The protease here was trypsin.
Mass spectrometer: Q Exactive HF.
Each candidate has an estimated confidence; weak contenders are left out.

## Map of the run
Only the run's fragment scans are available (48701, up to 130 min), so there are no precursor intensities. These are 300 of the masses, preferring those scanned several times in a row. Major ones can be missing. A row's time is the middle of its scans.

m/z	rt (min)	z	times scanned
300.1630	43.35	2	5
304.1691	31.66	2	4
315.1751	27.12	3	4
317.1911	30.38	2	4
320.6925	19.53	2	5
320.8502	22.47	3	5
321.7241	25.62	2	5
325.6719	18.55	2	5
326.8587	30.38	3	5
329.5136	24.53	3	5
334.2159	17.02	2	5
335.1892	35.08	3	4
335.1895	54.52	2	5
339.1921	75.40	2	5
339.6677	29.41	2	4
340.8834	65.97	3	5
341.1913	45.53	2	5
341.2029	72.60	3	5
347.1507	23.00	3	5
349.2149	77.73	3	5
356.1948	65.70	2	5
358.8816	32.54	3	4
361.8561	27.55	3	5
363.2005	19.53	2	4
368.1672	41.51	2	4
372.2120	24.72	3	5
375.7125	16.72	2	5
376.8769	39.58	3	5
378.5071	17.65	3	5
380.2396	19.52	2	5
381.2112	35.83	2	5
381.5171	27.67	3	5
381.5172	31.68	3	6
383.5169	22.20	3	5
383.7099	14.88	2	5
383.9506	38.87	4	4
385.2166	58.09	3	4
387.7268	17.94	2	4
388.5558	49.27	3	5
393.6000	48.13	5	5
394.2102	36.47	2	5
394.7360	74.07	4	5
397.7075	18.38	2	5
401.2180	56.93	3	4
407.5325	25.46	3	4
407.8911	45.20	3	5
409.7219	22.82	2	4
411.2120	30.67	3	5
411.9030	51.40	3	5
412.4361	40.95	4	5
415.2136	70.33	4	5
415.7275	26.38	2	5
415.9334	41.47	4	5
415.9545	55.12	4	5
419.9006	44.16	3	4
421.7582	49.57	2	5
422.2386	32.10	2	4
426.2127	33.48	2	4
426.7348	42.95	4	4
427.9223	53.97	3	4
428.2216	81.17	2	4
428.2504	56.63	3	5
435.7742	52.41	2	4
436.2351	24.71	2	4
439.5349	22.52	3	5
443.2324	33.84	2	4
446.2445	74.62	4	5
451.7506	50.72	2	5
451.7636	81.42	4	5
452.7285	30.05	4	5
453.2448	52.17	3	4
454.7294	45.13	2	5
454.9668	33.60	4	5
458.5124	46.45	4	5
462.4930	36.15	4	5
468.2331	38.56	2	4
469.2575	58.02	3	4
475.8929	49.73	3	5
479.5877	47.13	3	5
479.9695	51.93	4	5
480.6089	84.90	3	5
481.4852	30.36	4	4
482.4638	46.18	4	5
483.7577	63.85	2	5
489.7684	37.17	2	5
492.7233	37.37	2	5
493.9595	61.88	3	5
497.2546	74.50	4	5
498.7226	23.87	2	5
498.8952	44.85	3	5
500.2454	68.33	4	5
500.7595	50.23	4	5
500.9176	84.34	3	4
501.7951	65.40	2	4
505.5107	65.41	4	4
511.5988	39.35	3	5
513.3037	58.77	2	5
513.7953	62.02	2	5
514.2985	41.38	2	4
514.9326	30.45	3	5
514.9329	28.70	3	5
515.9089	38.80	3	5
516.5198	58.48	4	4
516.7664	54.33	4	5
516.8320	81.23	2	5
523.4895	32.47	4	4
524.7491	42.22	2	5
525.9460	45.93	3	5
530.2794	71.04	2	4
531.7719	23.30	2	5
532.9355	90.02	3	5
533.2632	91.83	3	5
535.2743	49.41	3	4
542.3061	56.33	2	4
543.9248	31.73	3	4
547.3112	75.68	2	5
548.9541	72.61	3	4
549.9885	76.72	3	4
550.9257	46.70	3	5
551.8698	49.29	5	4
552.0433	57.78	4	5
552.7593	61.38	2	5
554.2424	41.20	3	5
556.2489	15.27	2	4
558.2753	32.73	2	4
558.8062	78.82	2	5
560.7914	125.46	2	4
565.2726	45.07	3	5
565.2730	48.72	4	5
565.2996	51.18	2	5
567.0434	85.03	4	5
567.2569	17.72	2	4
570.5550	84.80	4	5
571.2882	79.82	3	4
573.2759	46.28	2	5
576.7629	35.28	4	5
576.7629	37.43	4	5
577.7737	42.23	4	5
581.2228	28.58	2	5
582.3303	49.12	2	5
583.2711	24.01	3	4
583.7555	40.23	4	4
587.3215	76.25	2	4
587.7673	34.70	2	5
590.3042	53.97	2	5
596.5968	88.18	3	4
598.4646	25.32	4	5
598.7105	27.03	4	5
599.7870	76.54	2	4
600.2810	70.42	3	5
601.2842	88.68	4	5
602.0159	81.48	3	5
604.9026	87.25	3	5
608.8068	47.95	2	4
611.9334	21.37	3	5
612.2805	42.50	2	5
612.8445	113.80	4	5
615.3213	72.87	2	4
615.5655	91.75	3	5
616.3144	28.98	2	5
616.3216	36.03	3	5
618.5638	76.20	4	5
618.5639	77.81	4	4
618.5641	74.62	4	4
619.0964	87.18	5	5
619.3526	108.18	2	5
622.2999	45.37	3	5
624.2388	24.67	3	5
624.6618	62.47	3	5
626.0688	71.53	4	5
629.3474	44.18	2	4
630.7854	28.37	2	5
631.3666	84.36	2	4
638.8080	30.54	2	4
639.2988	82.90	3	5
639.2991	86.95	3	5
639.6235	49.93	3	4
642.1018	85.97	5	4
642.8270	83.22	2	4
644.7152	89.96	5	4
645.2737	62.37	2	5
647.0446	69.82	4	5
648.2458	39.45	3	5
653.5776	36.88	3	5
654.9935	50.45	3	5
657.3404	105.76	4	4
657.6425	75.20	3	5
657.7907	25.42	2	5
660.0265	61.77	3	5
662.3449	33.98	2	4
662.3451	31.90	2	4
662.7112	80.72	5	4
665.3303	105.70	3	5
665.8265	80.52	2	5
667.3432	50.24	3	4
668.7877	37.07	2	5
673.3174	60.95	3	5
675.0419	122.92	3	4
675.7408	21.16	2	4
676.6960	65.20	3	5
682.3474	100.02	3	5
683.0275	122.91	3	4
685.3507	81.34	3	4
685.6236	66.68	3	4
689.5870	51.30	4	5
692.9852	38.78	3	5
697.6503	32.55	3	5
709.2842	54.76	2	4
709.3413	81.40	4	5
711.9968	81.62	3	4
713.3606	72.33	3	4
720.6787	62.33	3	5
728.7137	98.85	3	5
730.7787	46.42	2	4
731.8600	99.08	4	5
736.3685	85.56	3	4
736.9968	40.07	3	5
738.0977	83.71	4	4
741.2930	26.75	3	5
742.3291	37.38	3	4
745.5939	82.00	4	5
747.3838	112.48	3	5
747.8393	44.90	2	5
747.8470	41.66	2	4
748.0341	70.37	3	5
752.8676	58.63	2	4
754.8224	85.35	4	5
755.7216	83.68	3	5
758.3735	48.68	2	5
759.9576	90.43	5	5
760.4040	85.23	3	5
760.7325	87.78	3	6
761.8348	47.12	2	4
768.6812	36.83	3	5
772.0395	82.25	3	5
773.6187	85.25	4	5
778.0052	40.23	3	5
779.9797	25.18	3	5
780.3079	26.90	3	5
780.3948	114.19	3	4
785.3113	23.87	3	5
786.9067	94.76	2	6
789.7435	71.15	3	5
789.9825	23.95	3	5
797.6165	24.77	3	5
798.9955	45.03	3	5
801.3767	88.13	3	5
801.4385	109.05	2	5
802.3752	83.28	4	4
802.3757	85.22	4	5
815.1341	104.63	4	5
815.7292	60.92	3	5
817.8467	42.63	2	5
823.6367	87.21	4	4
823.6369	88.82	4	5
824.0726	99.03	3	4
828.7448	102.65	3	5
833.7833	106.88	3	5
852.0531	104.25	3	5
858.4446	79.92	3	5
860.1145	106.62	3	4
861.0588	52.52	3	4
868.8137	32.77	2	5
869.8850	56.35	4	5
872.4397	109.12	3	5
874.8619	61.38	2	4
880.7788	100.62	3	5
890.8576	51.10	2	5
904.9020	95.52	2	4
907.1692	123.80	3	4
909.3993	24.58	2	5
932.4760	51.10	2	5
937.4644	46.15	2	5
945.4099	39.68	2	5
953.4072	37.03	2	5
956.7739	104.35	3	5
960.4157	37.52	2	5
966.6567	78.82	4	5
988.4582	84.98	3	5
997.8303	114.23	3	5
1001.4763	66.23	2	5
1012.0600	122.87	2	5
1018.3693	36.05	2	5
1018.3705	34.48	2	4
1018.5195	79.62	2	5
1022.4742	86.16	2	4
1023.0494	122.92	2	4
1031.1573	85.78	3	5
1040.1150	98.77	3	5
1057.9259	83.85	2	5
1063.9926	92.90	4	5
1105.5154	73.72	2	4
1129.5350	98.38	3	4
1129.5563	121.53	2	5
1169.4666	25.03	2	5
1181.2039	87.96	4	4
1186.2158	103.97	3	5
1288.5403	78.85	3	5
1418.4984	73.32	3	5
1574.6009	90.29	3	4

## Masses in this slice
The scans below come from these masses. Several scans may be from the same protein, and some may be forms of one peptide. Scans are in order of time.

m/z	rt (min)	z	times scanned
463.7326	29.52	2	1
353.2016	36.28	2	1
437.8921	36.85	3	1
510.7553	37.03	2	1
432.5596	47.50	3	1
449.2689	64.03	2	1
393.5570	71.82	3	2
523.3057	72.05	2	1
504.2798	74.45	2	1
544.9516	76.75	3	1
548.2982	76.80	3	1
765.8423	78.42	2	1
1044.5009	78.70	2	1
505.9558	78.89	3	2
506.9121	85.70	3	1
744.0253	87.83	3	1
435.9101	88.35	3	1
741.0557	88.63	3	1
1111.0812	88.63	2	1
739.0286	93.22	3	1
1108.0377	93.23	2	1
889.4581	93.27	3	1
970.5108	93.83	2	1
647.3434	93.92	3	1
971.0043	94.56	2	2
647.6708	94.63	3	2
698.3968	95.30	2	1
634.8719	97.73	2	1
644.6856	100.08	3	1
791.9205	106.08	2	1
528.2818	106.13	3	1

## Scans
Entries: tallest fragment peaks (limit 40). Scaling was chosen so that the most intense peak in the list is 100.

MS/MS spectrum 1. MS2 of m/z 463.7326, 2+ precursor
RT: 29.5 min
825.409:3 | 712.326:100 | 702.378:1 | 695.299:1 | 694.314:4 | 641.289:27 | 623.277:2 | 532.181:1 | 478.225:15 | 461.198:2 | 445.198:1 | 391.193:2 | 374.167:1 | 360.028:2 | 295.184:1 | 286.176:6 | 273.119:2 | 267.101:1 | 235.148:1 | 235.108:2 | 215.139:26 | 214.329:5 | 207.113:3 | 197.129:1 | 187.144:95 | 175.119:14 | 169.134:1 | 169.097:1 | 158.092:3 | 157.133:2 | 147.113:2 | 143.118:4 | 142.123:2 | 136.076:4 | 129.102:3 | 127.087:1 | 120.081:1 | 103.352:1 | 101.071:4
Matches:
* TIAYSTDR 99%
Interpreted peaks:
- 175.119: y1
- 391.193: y3
- 478.225: y4
- 641.289: y5
- 712.326: y6
- 825.409: y7
- 215.139: b2
- 286.176: b3
- 158.092: y1-NH3
- 273.119: y2-NH3
- 374.167: y3-NH3
- 461.198: y4-NH3
- 623.277: y5-H2O
- 694.314: y6-H2O
- 695.299: y6-NH3
- 197.129: b2-H2O
- 187.144: a2
- 207.113: internal AY-CO
- 235.108: internal AY
- 136.076: imm. Y

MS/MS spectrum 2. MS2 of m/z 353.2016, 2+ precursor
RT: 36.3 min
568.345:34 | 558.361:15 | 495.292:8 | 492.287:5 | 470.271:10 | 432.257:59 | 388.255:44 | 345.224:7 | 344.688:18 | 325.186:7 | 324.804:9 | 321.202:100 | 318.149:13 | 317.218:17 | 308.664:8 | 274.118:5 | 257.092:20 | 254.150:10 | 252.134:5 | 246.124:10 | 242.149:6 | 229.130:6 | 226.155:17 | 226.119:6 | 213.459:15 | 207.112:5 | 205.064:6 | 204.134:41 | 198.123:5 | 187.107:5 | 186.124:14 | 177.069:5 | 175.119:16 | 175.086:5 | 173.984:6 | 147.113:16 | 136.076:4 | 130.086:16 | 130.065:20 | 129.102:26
Matches:
* M[Oxidation]GIALGK 99%
Interpreted peaks:
- 147.113: y1
- 204.134: y2
- 317.218: y3
- 388.255: y4
- 558.361: y6
- 205.064: b2
- 318.149: b3
- 129.102: y1-H2O
- 130.086: y1-NH3
- 186.124: y2-H2O
- 187.107: y2-NH3
- 254.150: b3-CH4SO
- 325.186: b4-CH4SO
- 495.292: b6-CH4SO
- 177.069: a2
- 321.202: prec-CH4SO(2+)
- 344.688: prec-NH3(2+)
- 242.149: internal GIA

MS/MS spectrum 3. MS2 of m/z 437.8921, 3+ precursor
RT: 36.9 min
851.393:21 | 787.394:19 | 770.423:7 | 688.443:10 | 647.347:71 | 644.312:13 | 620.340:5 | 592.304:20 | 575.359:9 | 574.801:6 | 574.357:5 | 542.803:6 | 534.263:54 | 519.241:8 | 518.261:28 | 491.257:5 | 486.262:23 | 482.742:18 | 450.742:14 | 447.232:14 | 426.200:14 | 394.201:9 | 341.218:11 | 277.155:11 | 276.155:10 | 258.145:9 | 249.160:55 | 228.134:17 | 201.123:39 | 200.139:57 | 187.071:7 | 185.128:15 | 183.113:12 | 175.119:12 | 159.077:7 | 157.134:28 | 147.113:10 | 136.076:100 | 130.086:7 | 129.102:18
Matches:
* YLALGM[Oxidation]KNEEK 99%
Interpreted peaks:
- 147.113: y1
- 276.155: y2
- 519.241: y4
- 851.393: y7
- 426.200: y7(2+)
- 482.742: y8(2+)
- 518.261: y9(2+)
- 574.801: y10(2+)
- 277.155: b2
- 129.102: y1-H2O
- 130.086: y1-NH3
- 258.145: y2-H2O
- 787.394: y7-CH4SO
- 394.201: y7-CH4SO(2+)
- 450.742: y8-CH4SO(2+)
- 486.262: y9-CH4SO(2+)
- 542.803: y10-CH4SO(2+)
- 249.160: a2
- 157.134: internal LA-CO
- 185.128: internal LA
- 136.076: imm. Y
Looks chimeric with: NLLSSANR (2+, m/z 437.74): y1 175.119, b2 228.134, b3 341.218, y4 447.232, y5 534.263, y6 647.347

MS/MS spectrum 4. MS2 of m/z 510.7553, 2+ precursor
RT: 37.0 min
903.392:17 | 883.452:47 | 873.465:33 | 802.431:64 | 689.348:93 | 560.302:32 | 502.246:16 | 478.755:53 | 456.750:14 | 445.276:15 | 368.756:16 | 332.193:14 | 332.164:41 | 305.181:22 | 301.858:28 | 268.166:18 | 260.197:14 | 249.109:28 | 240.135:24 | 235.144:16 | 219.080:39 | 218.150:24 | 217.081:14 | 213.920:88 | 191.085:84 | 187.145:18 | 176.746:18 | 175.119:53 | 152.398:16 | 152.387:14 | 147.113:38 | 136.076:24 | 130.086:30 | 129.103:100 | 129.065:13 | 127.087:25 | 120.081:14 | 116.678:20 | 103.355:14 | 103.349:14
Matches:
* M[Oxidation]AIEDLNAK 50%
* M[Oxidation]AIEDINAK 50%
Mass alone cannot separate the I and L versions.
Interpreted peaks for the leading candidate:
- 147.113: y1
- 218.150: y2
- 332.193: y3
- 445.276: y4
- 560.302: y5
- 689.348: y6
- 802.431: y7
- 873.465: y8
- 219.080: b2
- 332.164: b3
- 129.103: y1-H2O
- 130.086: y1-NH3
- 268.166: b3-CH4SO
- 191.085: a2
- 478.755: prec-CH4SO(2+)
- 502.246: prec-NH3(2+)

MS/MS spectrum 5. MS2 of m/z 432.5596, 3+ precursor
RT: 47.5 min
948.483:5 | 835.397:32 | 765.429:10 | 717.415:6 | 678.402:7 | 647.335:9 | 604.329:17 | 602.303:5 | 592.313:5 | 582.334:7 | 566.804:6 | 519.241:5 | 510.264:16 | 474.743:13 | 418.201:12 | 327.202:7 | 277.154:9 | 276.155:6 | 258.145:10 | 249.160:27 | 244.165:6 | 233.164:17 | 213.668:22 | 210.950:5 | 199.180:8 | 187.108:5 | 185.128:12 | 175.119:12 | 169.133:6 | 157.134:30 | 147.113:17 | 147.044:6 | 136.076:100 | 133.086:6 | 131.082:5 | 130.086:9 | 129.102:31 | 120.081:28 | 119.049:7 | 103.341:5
Relative to scan 3, this peptide measures about 16.00 Da lighter. Shared peaks include that scan's b2, y1, y2 and y4. Moved by the same mass, divided by the ion's charge: scan 3's y7 to 835.397, y7(2+) to 418.201, y8(2+) to 474.743, y9(2+) to 510.264, y10(2+) to 566.804.
Matches:
* YLALGMKNEEK 99%
Interpreted peaks:
- 147.113: y1
- 276.155: y2
- 519.241: y4
- 647.335: y5
- 835.397: y7
- 418.201: y7(2+)
- 948.483: y8
- 474.743: y8(2+)
- 510.264: y9(2+)
- 566.804: y10(2+)
- 277.154: b2
- 129.102: y1-H2O
- 130.086: y1-NH3
- 258.145: y2-H2O
- 249.160: a2
- 157.134: internal LA-CO
- 185.128: internal LA
- 136.076: imm. Y

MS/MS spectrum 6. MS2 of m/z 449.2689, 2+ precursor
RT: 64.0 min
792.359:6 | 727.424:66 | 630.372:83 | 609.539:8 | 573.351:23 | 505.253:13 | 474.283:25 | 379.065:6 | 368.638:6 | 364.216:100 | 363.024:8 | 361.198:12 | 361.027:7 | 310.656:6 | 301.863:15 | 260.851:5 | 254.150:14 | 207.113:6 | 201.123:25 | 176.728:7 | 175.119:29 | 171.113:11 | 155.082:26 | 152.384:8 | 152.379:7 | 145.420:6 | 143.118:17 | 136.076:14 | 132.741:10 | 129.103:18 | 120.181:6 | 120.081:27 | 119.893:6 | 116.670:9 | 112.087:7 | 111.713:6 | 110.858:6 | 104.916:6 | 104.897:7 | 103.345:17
Matches:
* VAPGVIWR 99%
Interpreted peaks:
- 175.119: y1
- 361.198: y2
- 474.283: y3
- 573.351: y4
- 630.372: y5
- 727.424: y6
- 364.216: y6(2+)
- 171.113: b2
- 143.118: a2
- 155.082: internal PG
- 254.150: internal PGV
- 112.087: imm. R-NH3

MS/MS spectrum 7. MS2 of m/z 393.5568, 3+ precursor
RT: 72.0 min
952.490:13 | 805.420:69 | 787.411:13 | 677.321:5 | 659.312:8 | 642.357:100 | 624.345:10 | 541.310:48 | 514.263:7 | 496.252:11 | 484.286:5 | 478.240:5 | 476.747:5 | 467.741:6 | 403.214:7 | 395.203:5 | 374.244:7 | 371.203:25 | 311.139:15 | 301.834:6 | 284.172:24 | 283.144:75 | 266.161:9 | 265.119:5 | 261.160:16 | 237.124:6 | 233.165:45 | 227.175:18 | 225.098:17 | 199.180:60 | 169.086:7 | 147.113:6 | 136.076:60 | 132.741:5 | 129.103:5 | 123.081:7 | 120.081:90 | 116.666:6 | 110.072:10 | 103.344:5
Matches:
* ILFYTGVTHK 99%
Interpreted peaks:
- 147.113: y1
- 284.172: y2
- 484.286: y4
- 541.310: y5
- 642.357: y6
- 805.420: y7
- 403.214: y7(2+)
- 952.490: y8
- 476.747: y8(2+)
- 227.175: b2
- 374.244: b3
- 129.103: y1-H2O
- 266.161: y2-H2O
- 624.345: y6-H2O
- 787.411: y7-H2O
- 467.741: y8-H2O(2+)
- 199.180: a2
- 233.165: internal LF-CO
- 237.124: internal YT-CO
- 261.160: internal LF
- 265.119: internal YT
- 283.144: internal FY-CO
- 311.139: internal FY
- 395.203: internal GVTH
- 110.072: imm. H
- 120.081: imm. F
- 136.076: imm. Y

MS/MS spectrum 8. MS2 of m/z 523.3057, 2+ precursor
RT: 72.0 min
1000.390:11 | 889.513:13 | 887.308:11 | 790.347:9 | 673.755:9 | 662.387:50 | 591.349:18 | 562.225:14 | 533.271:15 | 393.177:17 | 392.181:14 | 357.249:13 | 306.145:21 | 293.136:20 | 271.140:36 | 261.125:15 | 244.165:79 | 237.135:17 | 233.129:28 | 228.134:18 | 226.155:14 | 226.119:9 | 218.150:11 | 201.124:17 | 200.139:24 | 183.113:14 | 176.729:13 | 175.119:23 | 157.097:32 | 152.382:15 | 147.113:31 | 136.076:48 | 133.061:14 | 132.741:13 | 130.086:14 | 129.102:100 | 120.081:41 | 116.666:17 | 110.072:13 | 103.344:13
Matches:
* GVNIAYAIPK 99%
Interpreted peaks:
- 147.113: y1
- 244.165: y2
- 357.249: y3
- 591.349: y5
- 662.387: y6
- 889.513: y8
- 157.097: b2
- 271.140: b3
- 130.086: y1-NH3
- 226.155: y2-H2O
- 129.102: a2
- 200.139: internal NI-CO
- 228.134: internal NI
- 306.145: internal AYA
- 136.076: imm. Y

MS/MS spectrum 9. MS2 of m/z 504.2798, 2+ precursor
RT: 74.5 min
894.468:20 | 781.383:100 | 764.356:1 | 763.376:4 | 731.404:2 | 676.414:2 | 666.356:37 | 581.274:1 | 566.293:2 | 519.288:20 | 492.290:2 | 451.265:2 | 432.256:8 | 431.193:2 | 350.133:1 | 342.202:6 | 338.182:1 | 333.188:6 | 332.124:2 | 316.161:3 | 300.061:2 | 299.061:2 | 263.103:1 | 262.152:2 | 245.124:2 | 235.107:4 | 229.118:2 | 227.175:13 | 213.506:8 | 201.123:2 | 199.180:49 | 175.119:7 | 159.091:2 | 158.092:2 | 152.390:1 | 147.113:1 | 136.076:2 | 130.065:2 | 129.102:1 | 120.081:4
Matches:
* LLDSGALYR 50%
* LLDSGAIYR 45%
Mass alone cannot separate the I and L versions.
Interpreted peaks for the leading candidate:
- 175.119: y1
- 338.182: y2
- 451.265: y3
- 666.356: y6
- 781.383: y7
- 894.468: y8
- 227.175: b2
- 342.202: b3
- 158.092: y1-NH3
- 763.376: y7-H2O
- 764.356: y7-NH3
- 199.180: a2
- 201.123: internal LD-CO
- 229.118: internal LD
- 136.076: imm. Y

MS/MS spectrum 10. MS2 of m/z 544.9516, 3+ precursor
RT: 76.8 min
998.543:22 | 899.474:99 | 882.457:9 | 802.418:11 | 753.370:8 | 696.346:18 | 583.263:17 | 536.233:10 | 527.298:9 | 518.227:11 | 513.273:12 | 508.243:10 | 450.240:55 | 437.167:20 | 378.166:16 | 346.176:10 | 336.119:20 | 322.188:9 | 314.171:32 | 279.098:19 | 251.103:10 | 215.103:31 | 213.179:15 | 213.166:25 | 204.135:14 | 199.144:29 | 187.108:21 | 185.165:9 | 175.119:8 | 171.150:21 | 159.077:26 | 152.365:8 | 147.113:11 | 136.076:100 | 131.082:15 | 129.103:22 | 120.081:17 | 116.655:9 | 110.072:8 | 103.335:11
Matches:
* TGYDVVVPSNHFLGK 99%
Interpreted peaks:
- 147.113: y1
- 204.135: y2
- 802.418: y7
- 899.474: y8
- 450.240: y8(2+)
- 998.543: y9
- 159.077: b2
- 437.167: b4
- 536.233: b5
- 129.103: y1-H2O
- 187.108: y2-NH3
- 518.227: b5-H2O
- 131.082: a2
- 508.243: a5
- 171.150: internal VV-CO
- 199.144: internal VV
- 215.103: internal DV
- 251.103: internal YD-CO
- 279.098: internal YD
- 314.171: internal DVV
- 336.119: internal GYD
- 378.166: internal YDV
- 583.263: internal PSNHF
- 696.346: internal PSNHFL
- 110.072: imm. H
- 120.081: imm. F
- 136.076: imm. Y

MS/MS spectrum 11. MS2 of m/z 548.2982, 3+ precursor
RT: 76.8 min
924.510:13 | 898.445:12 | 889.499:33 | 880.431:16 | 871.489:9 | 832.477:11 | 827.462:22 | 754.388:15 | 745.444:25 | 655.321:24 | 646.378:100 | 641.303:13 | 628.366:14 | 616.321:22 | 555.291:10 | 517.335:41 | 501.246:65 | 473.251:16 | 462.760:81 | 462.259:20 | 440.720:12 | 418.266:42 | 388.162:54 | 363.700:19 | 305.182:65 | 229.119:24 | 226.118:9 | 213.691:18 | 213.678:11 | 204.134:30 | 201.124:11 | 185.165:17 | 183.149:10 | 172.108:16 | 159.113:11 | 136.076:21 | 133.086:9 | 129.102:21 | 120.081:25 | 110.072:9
Matches: unidentified

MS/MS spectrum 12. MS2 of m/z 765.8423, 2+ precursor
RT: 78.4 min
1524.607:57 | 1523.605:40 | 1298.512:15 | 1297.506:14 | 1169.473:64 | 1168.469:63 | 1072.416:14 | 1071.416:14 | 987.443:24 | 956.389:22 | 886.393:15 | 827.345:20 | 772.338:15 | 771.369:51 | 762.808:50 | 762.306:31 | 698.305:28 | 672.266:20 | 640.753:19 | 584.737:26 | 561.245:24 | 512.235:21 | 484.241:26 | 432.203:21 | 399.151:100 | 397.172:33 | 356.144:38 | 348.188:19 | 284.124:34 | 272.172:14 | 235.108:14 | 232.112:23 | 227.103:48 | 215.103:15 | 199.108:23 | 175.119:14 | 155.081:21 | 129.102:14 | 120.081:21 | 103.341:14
Matches:
* [Gln->pyro-Glu]-QAVDFTDPYYSNK 90%
Interpreted peaks:
- 348.188: y3
- 771.369: y6
- 886.393: y7
- 987.443: y8
- 397.172: b4
- 129.102: y1-H2O
- 155.081: a2
- 120.081: imm. F

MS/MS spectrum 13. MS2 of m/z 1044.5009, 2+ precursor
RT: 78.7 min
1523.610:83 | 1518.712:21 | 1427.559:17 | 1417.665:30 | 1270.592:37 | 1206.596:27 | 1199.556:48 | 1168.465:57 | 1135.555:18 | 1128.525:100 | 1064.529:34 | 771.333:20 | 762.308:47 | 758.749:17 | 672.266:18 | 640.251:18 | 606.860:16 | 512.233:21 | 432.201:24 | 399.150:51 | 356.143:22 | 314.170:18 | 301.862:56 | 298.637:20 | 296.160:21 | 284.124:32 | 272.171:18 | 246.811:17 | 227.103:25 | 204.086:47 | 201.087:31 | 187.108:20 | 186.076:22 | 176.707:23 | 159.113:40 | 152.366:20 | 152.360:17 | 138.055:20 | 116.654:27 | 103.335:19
Matches:
* EALAGQTFAAP[Oxidation]SGFTLTM[Oxidation]DK 35%
Interpreted peaks:
- 1128.525: y10
- 1199.556: y11
- 1270.592: y12
- 1417.665: y13
- 1518.712: y14
- 201.087: b2
- 314.170: b3
- 1064.529: y10-CH4SO
- 1135.555: y11-CH4SO
- 1206.596: y12-CH4SO
- 296.160: b3-H2O

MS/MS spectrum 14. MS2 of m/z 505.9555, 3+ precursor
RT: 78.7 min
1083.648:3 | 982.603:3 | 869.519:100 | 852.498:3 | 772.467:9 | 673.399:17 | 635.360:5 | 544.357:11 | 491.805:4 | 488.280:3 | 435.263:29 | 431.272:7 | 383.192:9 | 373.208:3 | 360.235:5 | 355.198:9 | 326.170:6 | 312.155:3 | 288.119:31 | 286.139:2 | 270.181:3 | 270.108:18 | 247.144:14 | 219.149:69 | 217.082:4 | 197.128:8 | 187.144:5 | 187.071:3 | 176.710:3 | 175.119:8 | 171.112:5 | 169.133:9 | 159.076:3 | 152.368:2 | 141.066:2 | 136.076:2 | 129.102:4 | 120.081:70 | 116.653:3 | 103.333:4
Matches:
* FVADTLPVE[Methyl]VAGKR 40%
Interpreted peaks:
- 175.119: y1
- 360.235: y3
- 431.272: y4
- 673.399: y6
- 772.467: y7
- 869.519: y8
- 435.263: y8(2+)
- 982.603: y9
- 491.805: y9(2+)
- 1083.648: y10
- 635.360: y12(2+)
- 247.144: b2
- 852.498: y8-NH3
- 219.149: a2
- 159.076: internal AD-CO
- 169.133: internal PV-CO
- 171.112: internal VA
- 187.071: internal AD
- 197.128: internal PV
- 217.082: internal DT
- 270.108: internal ADT-H2O
- 286.139: internal VAD
- 288.119: internal ADT
- 120.081: imm. F

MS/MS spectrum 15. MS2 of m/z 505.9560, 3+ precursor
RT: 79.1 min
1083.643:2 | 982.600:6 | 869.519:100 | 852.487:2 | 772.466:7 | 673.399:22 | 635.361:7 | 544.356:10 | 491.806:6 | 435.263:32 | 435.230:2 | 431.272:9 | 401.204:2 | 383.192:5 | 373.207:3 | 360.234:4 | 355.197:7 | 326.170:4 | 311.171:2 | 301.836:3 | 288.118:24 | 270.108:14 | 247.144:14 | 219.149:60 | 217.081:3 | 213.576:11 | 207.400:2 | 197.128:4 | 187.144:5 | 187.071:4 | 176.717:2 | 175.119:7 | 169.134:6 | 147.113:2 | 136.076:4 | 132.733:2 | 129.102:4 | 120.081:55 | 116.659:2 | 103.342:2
Matches:
* FVADTLPVE[Methyl]VAGKR 40%
Interpreted peaks:
- 175.119: y1
- 360.234: y3
- 431.272: y4
- 673.399: y6
- 772.466: y7
- 869.519: y8
- 435.263: y8(2+)
- 982.600: y9
- 491.806: y9(2+)
- 1083.643: y10
- 635.361: y12(2+)
- 247.144: b2
- 852.487: y8-NH3
- 219.149: a2
- 169.134: internal PV-CO
- 187.071: internal AD
- 197.128: internal PV
- 217.081: internal DT
- 270.108: internal ADT-H2O
- 288.118: internal ADT
- 401.204: internal ADTL
- 120.081: imm. F

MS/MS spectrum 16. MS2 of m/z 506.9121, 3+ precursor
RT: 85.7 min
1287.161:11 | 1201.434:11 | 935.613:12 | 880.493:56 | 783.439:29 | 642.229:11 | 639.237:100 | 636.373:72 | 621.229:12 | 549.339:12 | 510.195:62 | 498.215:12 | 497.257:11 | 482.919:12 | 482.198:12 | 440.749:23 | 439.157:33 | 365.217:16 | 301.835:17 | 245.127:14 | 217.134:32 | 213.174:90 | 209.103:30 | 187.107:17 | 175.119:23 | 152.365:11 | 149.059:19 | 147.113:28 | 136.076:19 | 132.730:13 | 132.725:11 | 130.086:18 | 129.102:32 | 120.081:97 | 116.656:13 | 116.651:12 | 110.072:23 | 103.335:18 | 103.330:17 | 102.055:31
Matches:
* HADDAEPFSALAFK 99%
Interpreted peaks:
- 147.113: y1
- 365.217: y3
- 549.339: y5
- 636.373: y6
- 783.439: y7
- 880.493: y8
- 440.749: y8(2+)
- 209.103: b2
- 439.157: b4
- 510.195: b5
- 639.237: b6
- 129.102: y1-H2O
- 130.086: y1-NH3
- 621.229: b6-H2O
- 482.198: a5
- 217.134: internal PF-CO
- 245.127: internal PF
- 102.055: imm. E
- 110.072: imm. H
- 120.081: imm. F

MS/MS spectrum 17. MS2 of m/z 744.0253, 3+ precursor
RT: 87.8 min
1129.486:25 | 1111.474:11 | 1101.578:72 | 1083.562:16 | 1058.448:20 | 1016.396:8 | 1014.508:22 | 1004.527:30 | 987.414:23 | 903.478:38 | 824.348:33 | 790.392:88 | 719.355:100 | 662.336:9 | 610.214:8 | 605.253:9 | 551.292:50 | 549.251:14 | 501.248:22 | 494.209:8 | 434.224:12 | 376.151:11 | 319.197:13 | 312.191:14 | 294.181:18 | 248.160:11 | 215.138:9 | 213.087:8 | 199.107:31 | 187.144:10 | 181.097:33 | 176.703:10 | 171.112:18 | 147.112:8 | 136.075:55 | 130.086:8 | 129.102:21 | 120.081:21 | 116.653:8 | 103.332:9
Matches:
* ITYM[Oxidation]SP[Oxidation]DFAAPTLAGLDDATK 60%
Interpreted peaks:
- 147.112: y1
- 248.160: y2
- 319.197: y3
- 434.224: y4
- 549.251: y5
- 662.336: y6
- 719.355: y7
- 790.392: y8
- 903.478: y9
- 1004.527: y10
- 1101.578: y11
- 551.292: y11(2+)
- 215.138: b2
- 987.414: b8
- 1058.448: b9
- 1129.486: b10
- 129.102: y1-H2O
- 130.086: y1-NH3
- 1083.562: y11-H2O
- 1111.474: b10-H2O
- 187.144: a2
- 171.112: internal GL
- 181.097: internal PT-H2O
- 199.107: internal PT
- 294.181: internal PTL-H2O
- 312.191: internal PTL
- 376.151: internal P[Oxidation]DF
- 120.081: imm. F
- 136.075: imm. Y

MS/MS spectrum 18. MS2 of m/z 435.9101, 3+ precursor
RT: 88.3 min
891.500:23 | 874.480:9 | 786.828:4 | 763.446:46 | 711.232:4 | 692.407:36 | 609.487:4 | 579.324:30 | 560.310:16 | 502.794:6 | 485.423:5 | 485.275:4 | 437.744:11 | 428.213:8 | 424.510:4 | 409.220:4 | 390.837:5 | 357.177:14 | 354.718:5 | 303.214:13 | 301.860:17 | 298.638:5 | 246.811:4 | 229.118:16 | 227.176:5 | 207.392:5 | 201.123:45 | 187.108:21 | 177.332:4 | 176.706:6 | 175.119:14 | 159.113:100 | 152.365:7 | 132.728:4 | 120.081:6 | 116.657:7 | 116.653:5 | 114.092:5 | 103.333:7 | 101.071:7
Matches:
* SVDLQALFEKR 99%
Interpreted peaks:
- 175.119: y1
- 303.214: y2
- 579.324: y4
- 692.407: y5
- 763.446: y6
- 891.500: y7
- 502.794: y8(2+)
- 560.310: y9(2+)
- 187.108: b2
- 437.744: y7-NH3(2+)
- 159.113: a2
- 201.123: internal DL-CO
- 229.118: internal DL
- 357.177: internal DLQ
- 428.213: internal DLQA
- 101.071: imm. Q
- 120.081: imm. F

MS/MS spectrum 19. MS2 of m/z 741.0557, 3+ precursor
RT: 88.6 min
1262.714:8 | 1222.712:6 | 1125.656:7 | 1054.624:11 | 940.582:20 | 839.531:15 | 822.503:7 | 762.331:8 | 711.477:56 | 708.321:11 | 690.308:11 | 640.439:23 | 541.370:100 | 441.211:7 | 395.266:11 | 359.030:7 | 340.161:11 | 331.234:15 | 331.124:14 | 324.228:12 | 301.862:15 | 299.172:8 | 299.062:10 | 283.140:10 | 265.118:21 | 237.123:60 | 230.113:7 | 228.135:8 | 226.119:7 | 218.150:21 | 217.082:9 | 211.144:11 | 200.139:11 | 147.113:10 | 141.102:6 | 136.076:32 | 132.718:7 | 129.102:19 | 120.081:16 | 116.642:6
Matches:
* TYSENIAYGPANTQAVPLLAK 99%
Interpreted peaks:
- 147.113: y1
- 218.150: y2
- 331.234: y3
- 541.370: y5
- 640.439: y6
- 711.477: y7
- 839.531: y8
- 940.582: y9
- 1054.624: y10
- 1125.656: y11
- 1222.712: y12
- 265.118: b2
- 708.321: b6
- 129.102: y1-H2O
- 200.139: y2-H2O
- 822.503: y8-NH3
- 1262.714: y13-NH3
- 690.308: b6-H2O
- 762.331: b7-NH3
- 237.123: a2
- 211.144: internal PL
- 217.082: internal SE
- 226.119: internal GPA
- 228.135: internal NI
- 230.113: internal TQ
- 283.140: internal PAN
- 299.172: internal NIA
- 324.228: internal PLL
- 331.124: internal SEN
- 340.161: internal GPAN
- 395.266: internal PLLA
- 136.076: imm. Y

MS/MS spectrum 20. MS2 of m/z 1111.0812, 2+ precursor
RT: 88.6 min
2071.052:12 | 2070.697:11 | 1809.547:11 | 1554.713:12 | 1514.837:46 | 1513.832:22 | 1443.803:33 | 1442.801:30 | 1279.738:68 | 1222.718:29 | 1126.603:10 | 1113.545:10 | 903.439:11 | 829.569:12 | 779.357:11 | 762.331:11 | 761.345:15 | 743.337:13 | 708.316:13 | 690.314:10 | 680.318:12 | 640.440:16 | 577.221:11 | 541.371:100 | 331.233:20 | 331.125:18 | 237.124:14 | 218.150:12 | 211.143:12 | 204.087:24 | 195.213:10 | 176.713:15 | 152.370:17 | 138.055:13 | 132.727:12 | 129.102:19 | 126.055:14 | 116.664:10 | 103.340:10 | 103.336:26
Same neutral mass as scan 19, in a different charge state and at about the same time. Recurring here: that scan's b6, y2, y3, y5, y6 and y12.
Matches:
* TYSENIAYGPANTQAVPLLAK 90%
Interpreted peaks:
- 218.150: y2
- 331.233: y3
- 541.371: y5
- 640.440: y6
- 1222.718: y12
- 1279.738: y13
- 1442.801: y14
- 1513.832: y15
- 708.316: b6
- 779.357: b7
- 129.102: y1-H2O
- 577.221: b5-H2O
- 690.314: b6-H2O
- 761.345: b7-H2O
- 762.331: b7-NH3
- 237.124: a2
- 211.143: internal PL
- 331.125: internal SEN
- 1443.803: y14 iso1

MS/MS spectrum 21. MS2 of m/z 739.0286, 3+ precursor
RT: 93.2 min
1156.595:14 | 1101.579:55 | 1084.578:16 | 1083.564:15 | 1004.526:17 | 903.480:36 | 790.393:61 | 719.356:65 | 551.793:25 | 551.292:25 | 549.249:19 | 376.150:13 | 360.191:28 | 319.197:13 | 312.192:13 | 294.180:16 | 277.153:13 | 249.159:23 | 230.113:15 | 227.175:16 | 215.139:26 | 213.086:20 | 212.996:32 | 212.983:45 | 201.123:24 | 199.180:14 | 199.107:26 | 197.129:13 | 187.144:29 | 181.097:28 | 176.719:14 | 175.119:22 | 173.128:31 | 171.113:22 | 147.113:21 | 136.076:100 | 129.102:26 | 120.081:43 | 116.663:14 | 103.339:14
Matches:
* ITYM[Oxidation]SPDFAAPTLAGLDDATK selected as M+1 75%
* ITYMSP[Oxidation]DFAAPTLAGLDDATK selected as M+1 10%
Localization is not certain.
Interpreted peaks for the leading candidate:
- 147.113: y1
- 319.197: y3
- 549.249: y5
- 719.356: y7
- 790.393: y8
- 903.480: y9
- 1004.526: y10
- 1101.579: y11
- 551.292: y11(2+)
- 215.139: b2
- 129.102: y1-H2O
- 1083.564: y11-H2O
- 197.129: b2-H2O
- 360.191: b3-H2O
- 187.144: a2
- 171.113: internal GL
- 181.097: internal PT-H2O
- 199.107: internal PT
- 213.086: internal PD
- 294.180: internal PTL-H2O
- 312.192: internal PTL
- 120.081: imm. F
- 136.076: imm. Y
- 551.793: y11(2+) iso1

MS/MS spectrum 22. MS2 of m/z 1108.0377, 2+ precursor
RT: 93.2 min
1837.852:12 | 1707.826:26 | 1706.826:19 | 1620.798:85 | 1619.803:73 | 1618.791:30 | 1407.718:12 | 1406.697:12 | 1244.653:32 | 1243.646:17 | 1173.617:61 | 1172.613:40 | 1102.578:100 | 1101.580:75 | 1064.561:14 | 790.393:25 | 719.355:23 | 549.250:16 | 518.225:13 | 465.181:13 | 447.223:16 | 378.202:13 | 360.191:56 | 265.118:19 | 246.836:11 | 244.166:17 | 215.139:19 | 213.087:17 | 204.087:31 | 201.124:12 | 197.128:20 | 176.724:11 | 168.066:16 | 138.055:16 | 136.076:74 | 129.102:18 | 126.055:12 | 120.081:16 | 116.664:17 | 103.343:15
Matches:
* ITYMSP[Oxidation]DFAAPTLAGLDDATK selected as M+1 85%
* ITYM[Oxidation]SPDFAAPTLAGLDDATK selected as M+1 5%
Localization is not certain.
Interpreted peaks for the leading candidate:
- 549.250: y5
- 719.355: y7
- 790.393: y8
- 1101.580: y11
- 1172.613: y12
- 1243.646: y13
- 1618.791: y16
- 215.139: b2
- 378.202: b3
- 129.102: y1-H2O
- 197.128: b2-H2O
- 360.191: b3-H2O
- 518.225: internal P[Oxidation]DFAA
- 120.081: imm. F
- 136.076: imm. Y
- 1102.578: y11 iso1
- 1173.617: y12 iso1
- 1244.653: y13 iso1
- 1619.803: y16 iso1
- 1620.798: y16 iso2

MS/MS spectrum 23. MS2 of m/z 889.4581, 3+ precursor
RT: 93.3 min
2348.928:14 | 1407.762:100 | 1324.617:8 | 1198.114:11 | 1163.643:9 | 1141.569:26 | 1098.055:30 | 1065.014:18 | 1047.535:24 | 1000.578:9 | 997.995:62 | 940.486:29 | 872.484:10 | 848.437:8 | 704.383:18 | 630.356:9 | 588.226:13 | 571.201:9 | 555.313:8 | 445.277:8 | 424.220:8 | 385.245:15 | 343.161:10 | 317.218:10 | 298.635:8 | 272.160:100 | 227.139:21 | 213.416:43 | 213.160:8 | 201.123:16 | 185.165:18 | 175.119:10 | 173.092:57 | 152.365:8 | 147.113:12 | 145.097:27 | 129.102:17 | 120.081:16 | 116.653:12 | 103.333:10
Matches:
* TAVISTVN[Deamidated]GDSNVPFYKELANQGLK 95%
Interpreted peaks:
- 147.113: y1
- 317.218: y3
- 445.277: y4
- 630.356: y6
- 872.484: y8
- 1000.578: y9
- 1163.643: y10
- 1407.762: y12
- 704.383: y12(2+)
- 940.486: y17(2+)
- 997.995: y18(2+)
- 1047.535: y19(2+)
- 1098.055: y20(2+)
- 1141.569: y21(2+)
- 1198.114: y22(2+)
- 173.092: b2
- 272.160: b3
- 385.245: b4
- 129.102: y1-H2O
- 555.313: b6-H2O
- 145.097: a2
- 185.165: internal VI-CO
- 201.123: internal IS
- 213.160: internal VI
- 120.081: imm. F

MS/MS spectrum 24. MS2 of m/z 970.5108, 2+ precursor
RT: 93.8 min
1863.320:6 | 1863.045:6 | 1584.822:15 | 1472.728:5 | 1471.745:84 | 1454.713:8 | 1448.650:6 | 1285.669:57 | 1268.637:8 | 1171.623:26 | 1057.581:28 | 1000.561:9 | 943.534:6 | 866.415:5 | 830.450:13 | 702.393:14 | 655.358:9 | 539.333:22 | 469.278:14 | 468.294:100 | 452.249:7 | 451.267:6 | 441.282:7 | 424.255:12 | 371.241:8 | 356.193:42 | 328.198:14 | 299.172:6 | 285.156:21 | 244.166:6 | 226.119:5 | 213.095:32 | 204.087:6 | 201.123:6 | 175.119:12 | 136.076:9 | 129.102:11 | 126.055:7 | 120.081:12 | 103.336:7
Matches:
* GLNALWNNGGIQYAPPVR 99%
Interpreted peaks:
- 175.119: y1
- 371.241: y3
- 468.294: y4
- 539.333: y5
- 702.393: y6
- 830.450: y7
- 943.534: y8
- 1000.561: y9
- 1057.581: y10
- 1171.623: y11
- 1285.669: y12
- 1471.745: y13
- 1584.822: y14
- 285.156: b3
- 356.193: b4
- 469.278: b5
- 655.358: b6
- 1472.728: b14
- 1268.637: y12-NH3
- 451.267: b5-H2O
- 452.249: b5-NH3
- 866.415: b8-NH3
- 1454.713: b14-H2O
- 328.198: a4
- 441.282: a5
- 299.172: internal LNA
- 136.076: imm. Y

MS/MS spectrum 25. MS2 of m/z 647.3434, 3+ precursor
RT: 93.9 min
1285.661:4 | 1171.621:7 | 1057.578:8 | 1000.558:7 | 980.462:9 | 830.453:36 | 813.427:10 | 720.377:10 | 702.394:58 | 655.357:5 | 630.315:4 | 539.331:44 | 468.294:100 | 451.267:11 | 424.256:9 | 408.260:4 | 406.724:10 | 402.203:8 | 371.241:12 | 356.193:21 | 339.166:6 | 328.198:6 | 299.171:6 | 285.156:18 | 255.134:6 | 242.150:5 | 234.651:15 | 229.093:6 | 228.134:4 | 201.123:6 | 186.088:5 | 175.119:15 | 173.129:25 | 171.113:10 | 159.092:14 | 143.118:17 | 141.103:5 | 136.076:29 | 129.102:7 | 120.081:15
Same neutral mass as scan 24, in a different charge state and at about the same time. Shared peaks include that scan's y4, y5, y6, y7, y9, y10, y11 and y12.
Matches:
* GLNALWNNGGIQYAPPVR 99%
Interpreted peaks:
- 175.119: y1
- 371.241: y3
- 468.294: y4
- 234.651: y4(2+)
- 539.331: y5
- 702.394: y6
- 830.453: y7
- 1000.558: y9
- 1057.578: y10
- 1171.621: y11
- 1285.661: y12
- 171.113: b2
- 285.156: b3
- 356.193: b4
- 655.357: b6
- 813.427: y7-NH3
- 339.166: b4-NH3
- 451.267: b5-H2O
- 980.462: b10-NH3
- 143.118: a2
- 328.198: a4
- 186.088: internal NA
- 228.134: internal LN
- 229.093: internal NN
- 242.150: internal IQ
- 299.171: internal LNA
- 136.076: imm. Y
- 159.092: imm. W

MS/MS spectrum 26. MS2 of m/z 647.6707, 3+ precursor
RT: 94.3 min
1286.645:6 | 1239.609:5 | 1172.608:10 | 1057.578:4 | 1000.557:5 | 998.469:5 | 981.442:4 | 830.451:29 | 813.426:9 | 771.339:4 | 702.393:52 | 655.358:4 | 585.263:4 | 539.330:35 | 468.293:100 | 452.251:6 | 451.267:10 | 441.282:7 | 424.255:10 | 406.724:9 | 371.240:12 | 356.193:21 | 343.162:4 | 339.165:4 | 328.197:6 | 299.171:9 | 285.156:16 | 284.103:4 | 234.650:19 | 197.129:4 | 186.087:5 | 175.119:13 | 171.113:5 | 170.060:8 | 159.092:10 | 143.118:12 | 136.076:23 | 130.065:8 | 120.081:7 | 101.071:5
Against scan 25, the neutral mass is about 0.98 Da heavier. Recurring here: scan 25's y3, y4, y4(2+), y5, y6, y7, y9 and y10. Shifted by that mass: scan 25's y11 to 1172.608, y12 to 1286.645.
Matches:
* GLNALWNN[Deamidated]GGIQYAPPVR 95%
Interpreted peaks:
- 175.119: y1
- 371.240: y3
- 468.293: y4
- 234.650: y4(2+)
- 539.330: y5
- 702.393: y6
- 830.451: y7
- 1000.557: y9
- 1057.578: y10
- 1172.608: y11
- 1286.645: y12
- 171.113: b2
- 285.156: b3
- 356.193: b4
- 655.358: b6
- 998.469: b10
- 1239.609: b12
- 813.426: y7-NH3
- 339.165: b4-NH3
- 451.267: b5-H2O
- 452.251: b5-NH3
- 981.442: b10-NH3
- 143.118: a2
- 328.197: a4
- 186.087: internal NA
- 197.129: internal PV
- 299.171: internal LNA
- 343.162: internal N[Deamidated]GGI
- 101.071: imm. Q
- 136.076: imm. Y
- 159.092: imm. W

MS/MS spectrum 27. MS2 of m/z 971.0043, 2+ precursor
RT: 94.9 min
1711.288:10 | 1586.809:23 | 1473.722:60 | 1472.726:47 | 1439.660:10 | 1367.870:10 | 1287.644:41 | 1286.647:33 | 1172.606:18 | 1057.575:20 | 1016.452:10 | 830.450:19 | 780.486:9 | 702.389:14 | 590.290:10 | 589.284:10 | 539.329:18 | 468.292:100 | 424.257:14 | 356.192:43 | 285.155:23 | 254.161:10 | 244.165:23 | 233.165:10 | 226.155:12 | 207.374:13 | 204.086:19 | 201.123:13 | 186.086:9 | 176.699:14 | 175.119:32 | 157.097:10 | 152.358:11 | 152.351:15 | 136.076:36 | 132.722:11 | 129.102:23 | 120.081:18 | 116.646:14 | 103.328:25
The same neutral mass as scan 26, in a different charge state. Shared peaks include scan 26's y1, y4, y5, y6, y7, y10, y11 and y12.
Matches:
* GLNALWNN[Deamidated]GGIQYAPPVR 99%
Interpreted peaks:
- 175.119: y1
- 468.292: y4
- 539.329: y5
- 702.389: y6
- 830.450: y7
- 1057.575: y10
- 1172.606: y11
- 1286.647: y12
- 1472.726: y13
- 285.155: b3
- 356.192: b4
- 1473.722: b14
- 186.086: internal NA
- 136.076: imm. Y
- 1287.644: y12 iso1

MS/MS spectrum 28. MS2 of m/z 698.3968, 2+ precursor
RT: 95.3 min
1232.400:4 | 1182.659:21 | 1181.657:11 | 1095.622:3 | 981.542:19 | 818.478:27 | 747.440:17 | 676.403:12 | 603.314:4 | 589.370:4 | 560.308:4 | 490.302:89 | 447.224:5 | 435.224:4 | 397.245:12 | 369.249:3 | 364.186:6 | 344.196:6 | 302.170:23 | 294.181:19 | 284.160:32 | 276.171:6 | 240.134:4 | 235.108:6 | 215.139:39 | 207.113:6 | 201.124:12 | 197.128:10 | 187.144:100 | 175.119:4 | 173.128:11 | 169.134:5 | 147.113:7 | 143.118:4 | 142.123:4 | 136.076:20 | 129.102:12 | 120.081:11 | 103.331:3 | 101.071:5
Matches:
* TISLYAASVPVFK 75%
Interpreted peaks:
- 147.113: y1
- 294.181: y2
- 490.302: y4
- 589.370: y5
- 676.403: y6
- 747.440: y7
- 818.478: y8
- 981.542: y9
- 1181.657: y11
- 215.139: b2
- 302.170: b3
- 129.102: y1-H2O
- 276.171: y2-H2O
- 197.128: b2-H2O
- 284.160: b3-H2O
- 397.245: b4-H2O
- 560.308: b5-H2O
- 187.144: a2
- 173.128: internal IS-CO
- 201.124: internal IS
- 207.113: internal YA-CO
- 235.108: internal YA
- 344.196: internal PVF
- 364.186: internal SLY
- 435.224: internal SLYA
- 120.081: imm. F
- 136.076: imm. Y

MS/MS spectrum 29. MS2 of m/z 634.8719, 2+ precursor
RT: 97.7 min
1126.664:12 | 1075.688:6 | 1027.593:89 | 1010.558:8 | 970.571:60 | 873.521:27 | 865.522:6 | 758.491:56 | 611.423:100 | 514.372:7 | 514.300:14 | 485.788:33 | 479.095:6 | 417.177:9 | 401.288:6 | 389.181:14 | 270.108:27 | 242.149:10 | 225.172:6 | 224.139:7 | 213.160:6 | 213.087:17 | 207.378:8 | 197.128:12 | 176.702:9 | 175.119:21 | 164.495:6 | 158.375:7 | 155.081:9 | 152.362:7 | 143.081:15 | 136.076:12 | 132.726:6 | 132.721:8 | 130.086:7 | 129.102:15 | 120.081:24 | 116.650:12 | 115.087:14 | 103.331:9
Matches:
* AAVGPDFPIILR 99%
Interpreted peaks:
- 175.119: y1
- 401.288: y3
- 514.372: y4
- 611.423: y5
- 758.491: y6
- 873.521: y7
- 970.571: y8
- 485.788: y8(2+)
- 1027.593: y9
- 514.300: y9(2+)
- 1126.664: y10
- 143.081: b2
- 242.149: b3
- 1010.558: y9-NH3
- 224.139: b3-H2O
- 115.087: a2
- 155.081: internal GP
- 213.087: internal PD
- 270.108: internal GPD
- 417.177: internal GPDF
- 120.081: imm. F

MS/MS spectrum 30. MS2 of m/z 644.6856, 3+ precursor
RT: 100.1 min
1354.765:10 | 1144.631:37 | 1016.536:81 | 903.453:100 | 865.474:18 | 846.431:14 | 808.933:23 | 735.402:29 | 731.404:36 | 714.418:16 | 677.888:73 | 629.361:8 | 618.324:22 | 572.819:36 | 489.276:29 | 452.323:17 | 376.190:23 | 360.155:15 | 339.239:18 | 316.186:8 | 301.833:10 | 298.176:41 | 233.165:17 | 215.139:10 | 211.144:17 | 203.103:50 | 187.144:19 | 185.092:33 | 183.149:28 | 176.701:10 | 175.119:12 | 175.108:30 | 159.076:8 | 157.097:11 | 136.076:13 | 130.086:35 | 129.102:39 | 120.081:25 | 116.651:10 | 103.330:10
Matches:
* TTIFDPIKLGDLELSNR 99%
Interpreted peaks:
- 175.119: y1
- 376.190: y3
- 489.276: y4
- 618.324: y5
- 731.404: y6
- 846.431: y7
- 903.453: y8
- 1016.536: y9
- 1144.631: y10
- 572.819: y10(2+)
- 629.361: y11(2+)
- 1354.765: y12
- 677.888: y12(2+)
- 735.402: y13(2+)
- 808.933: y14(2+)
- 865.474: y15(2+)
- 203.103: b2
- 316.186: b3
- 185.092: b2-H2O
- 298.176: b3-H2O
- 175.108: a2
- 183.149: internal PI-CO
- 187.144: internal TI-CO
- 211.144: internal PI
- 215.139: internal TI
- 339.239: internal PIK
- 360.155: internal FDP
- 452.323: internal PIKL
- 120.081: imm. F

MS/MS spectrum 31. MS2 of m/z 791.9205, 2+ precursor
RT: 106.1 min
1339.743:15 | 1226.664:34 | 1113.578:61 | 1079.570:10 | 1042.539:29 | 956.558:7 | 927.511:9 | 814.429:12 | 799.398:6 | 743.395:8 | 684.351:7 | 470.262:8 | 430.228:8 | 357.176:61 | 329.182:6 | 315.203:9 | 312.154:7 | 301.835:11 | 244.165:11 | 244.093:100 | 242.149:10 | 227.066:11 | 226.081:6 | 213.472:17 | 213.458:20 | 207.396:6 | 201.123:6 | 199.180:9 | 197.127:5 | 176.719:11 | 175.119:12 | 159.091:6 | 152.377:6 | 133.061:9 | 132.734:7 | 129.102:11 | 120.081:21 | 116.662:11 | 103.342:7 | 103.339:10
Matches:
* DQLIADLAE[Methyl]AVDAPK 80%
* DQLIADLAEAVD[Methyl]APK 5%
Localization is not certain.
Interpreted peaks for the leading candidate:
- 244.165: y2
- 315.203: y3
- 430.228: y4
- 743.395: y7
- 814.429: y8
- 927.511: y9
- 1042.539: y10
- 1113.578: y11
- 1226.664: y12
- 1339.743: y13
- 244.093: b2
- 357.176: b3
- 470.262: b4
- 129.102: y1-H2O
- 226.081: b2-H2O
- 227.066: b2-NH3
- 329.182: a3
- 242.149: internal QL

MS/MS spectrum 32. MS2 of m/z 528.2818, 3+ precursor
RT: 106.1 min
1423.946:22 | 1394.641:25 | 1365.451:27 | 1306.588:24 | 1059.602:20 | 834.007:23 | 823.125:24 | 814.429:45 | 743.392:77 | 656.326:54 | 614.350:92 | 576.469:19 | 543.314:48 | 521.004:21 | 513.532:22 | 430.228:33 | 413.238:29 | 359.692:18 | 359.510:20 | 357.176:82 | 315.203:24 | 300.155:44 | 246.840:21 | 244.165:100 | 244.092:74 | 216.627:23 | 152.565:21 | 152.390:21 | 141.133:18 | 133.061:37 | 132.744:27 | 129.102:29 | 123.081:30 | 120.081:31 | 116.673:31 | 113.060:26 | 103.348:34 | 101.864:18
Matches: no peptide assigned

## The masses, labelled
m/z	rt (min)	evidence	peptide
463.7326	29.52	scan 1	TIAYSTDR
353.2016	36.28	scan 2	M[Oxidation]GIALGK
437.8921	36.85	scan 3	YLALGM[Oxidation]KNEEK
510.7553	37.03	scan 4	M[Oxidation]AIEDLNAK (I or L uncertain)
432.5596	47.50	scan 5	YLALGMKNEEK
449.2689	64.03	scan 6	VAPGVIWR
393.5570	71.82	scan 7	ILFYTGVTHK
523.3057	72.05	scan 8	GVNIAYAIPK
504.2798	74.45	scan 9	LLDSGALYR (I or L uncertain)
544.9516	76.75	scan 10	TGYDVVVPSNHFLGK
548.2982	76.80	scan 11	not assigned
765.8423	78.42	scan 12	[Gln->pyro-Glu]-QAVDFTDPYYSNK
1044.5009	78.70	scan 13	EALAGQTFAAP[Oxidation]SGFTLTM[Oxidation]DK (only a guess)
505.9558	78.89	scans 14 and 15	FVADTLPVE[Methyl]VAGKR (only a guess)
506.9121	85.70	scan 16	HADDAEPFSALAFK
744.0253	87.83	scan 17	ITYM[Oxidation]SP[Oxidation]DFAAPTLAGLDDATK (uncertain)
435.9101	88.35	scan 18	SVDLQALFEKR
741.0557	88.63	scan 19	TYSENIAYGPANTQAVPLLAK
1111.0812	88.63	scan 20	TYSENIAYGPANTQAVPLLAK
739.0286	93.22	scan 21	ITYM[Oxidation]SPDFAAPTLAGLDDATK selected as M+1 (site uncertain)
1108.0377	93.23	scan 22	ITYMSP[Oxidation]DFAAPTLAGLDDATK selected as M+1 (site uncertain)
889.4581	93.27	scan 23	TAVISTVN[Deamidated]GDSNVPFYKELANQGLK
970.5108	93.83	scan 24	GLNALWNNGGIQYAPPVR
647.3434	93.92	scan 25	GLNALWNNGGIQYAPPVR
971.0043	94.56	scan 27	GLNALWNN[Deamidated]GGIQYAPPVR
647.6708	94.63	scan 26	GLNALWNN[Deamidated]GGIQYAPPVR
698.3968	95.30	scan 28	TISLYAASVPVFK (uncertain)
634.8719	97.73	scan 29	AAVGPDFPIILR
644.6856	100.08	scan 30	TTIFDPIKLGDLELSNR
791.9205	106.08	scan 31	DQLIADLAE[Methyl]AVDAPK (site uncertain)
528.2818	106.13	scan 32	not assigned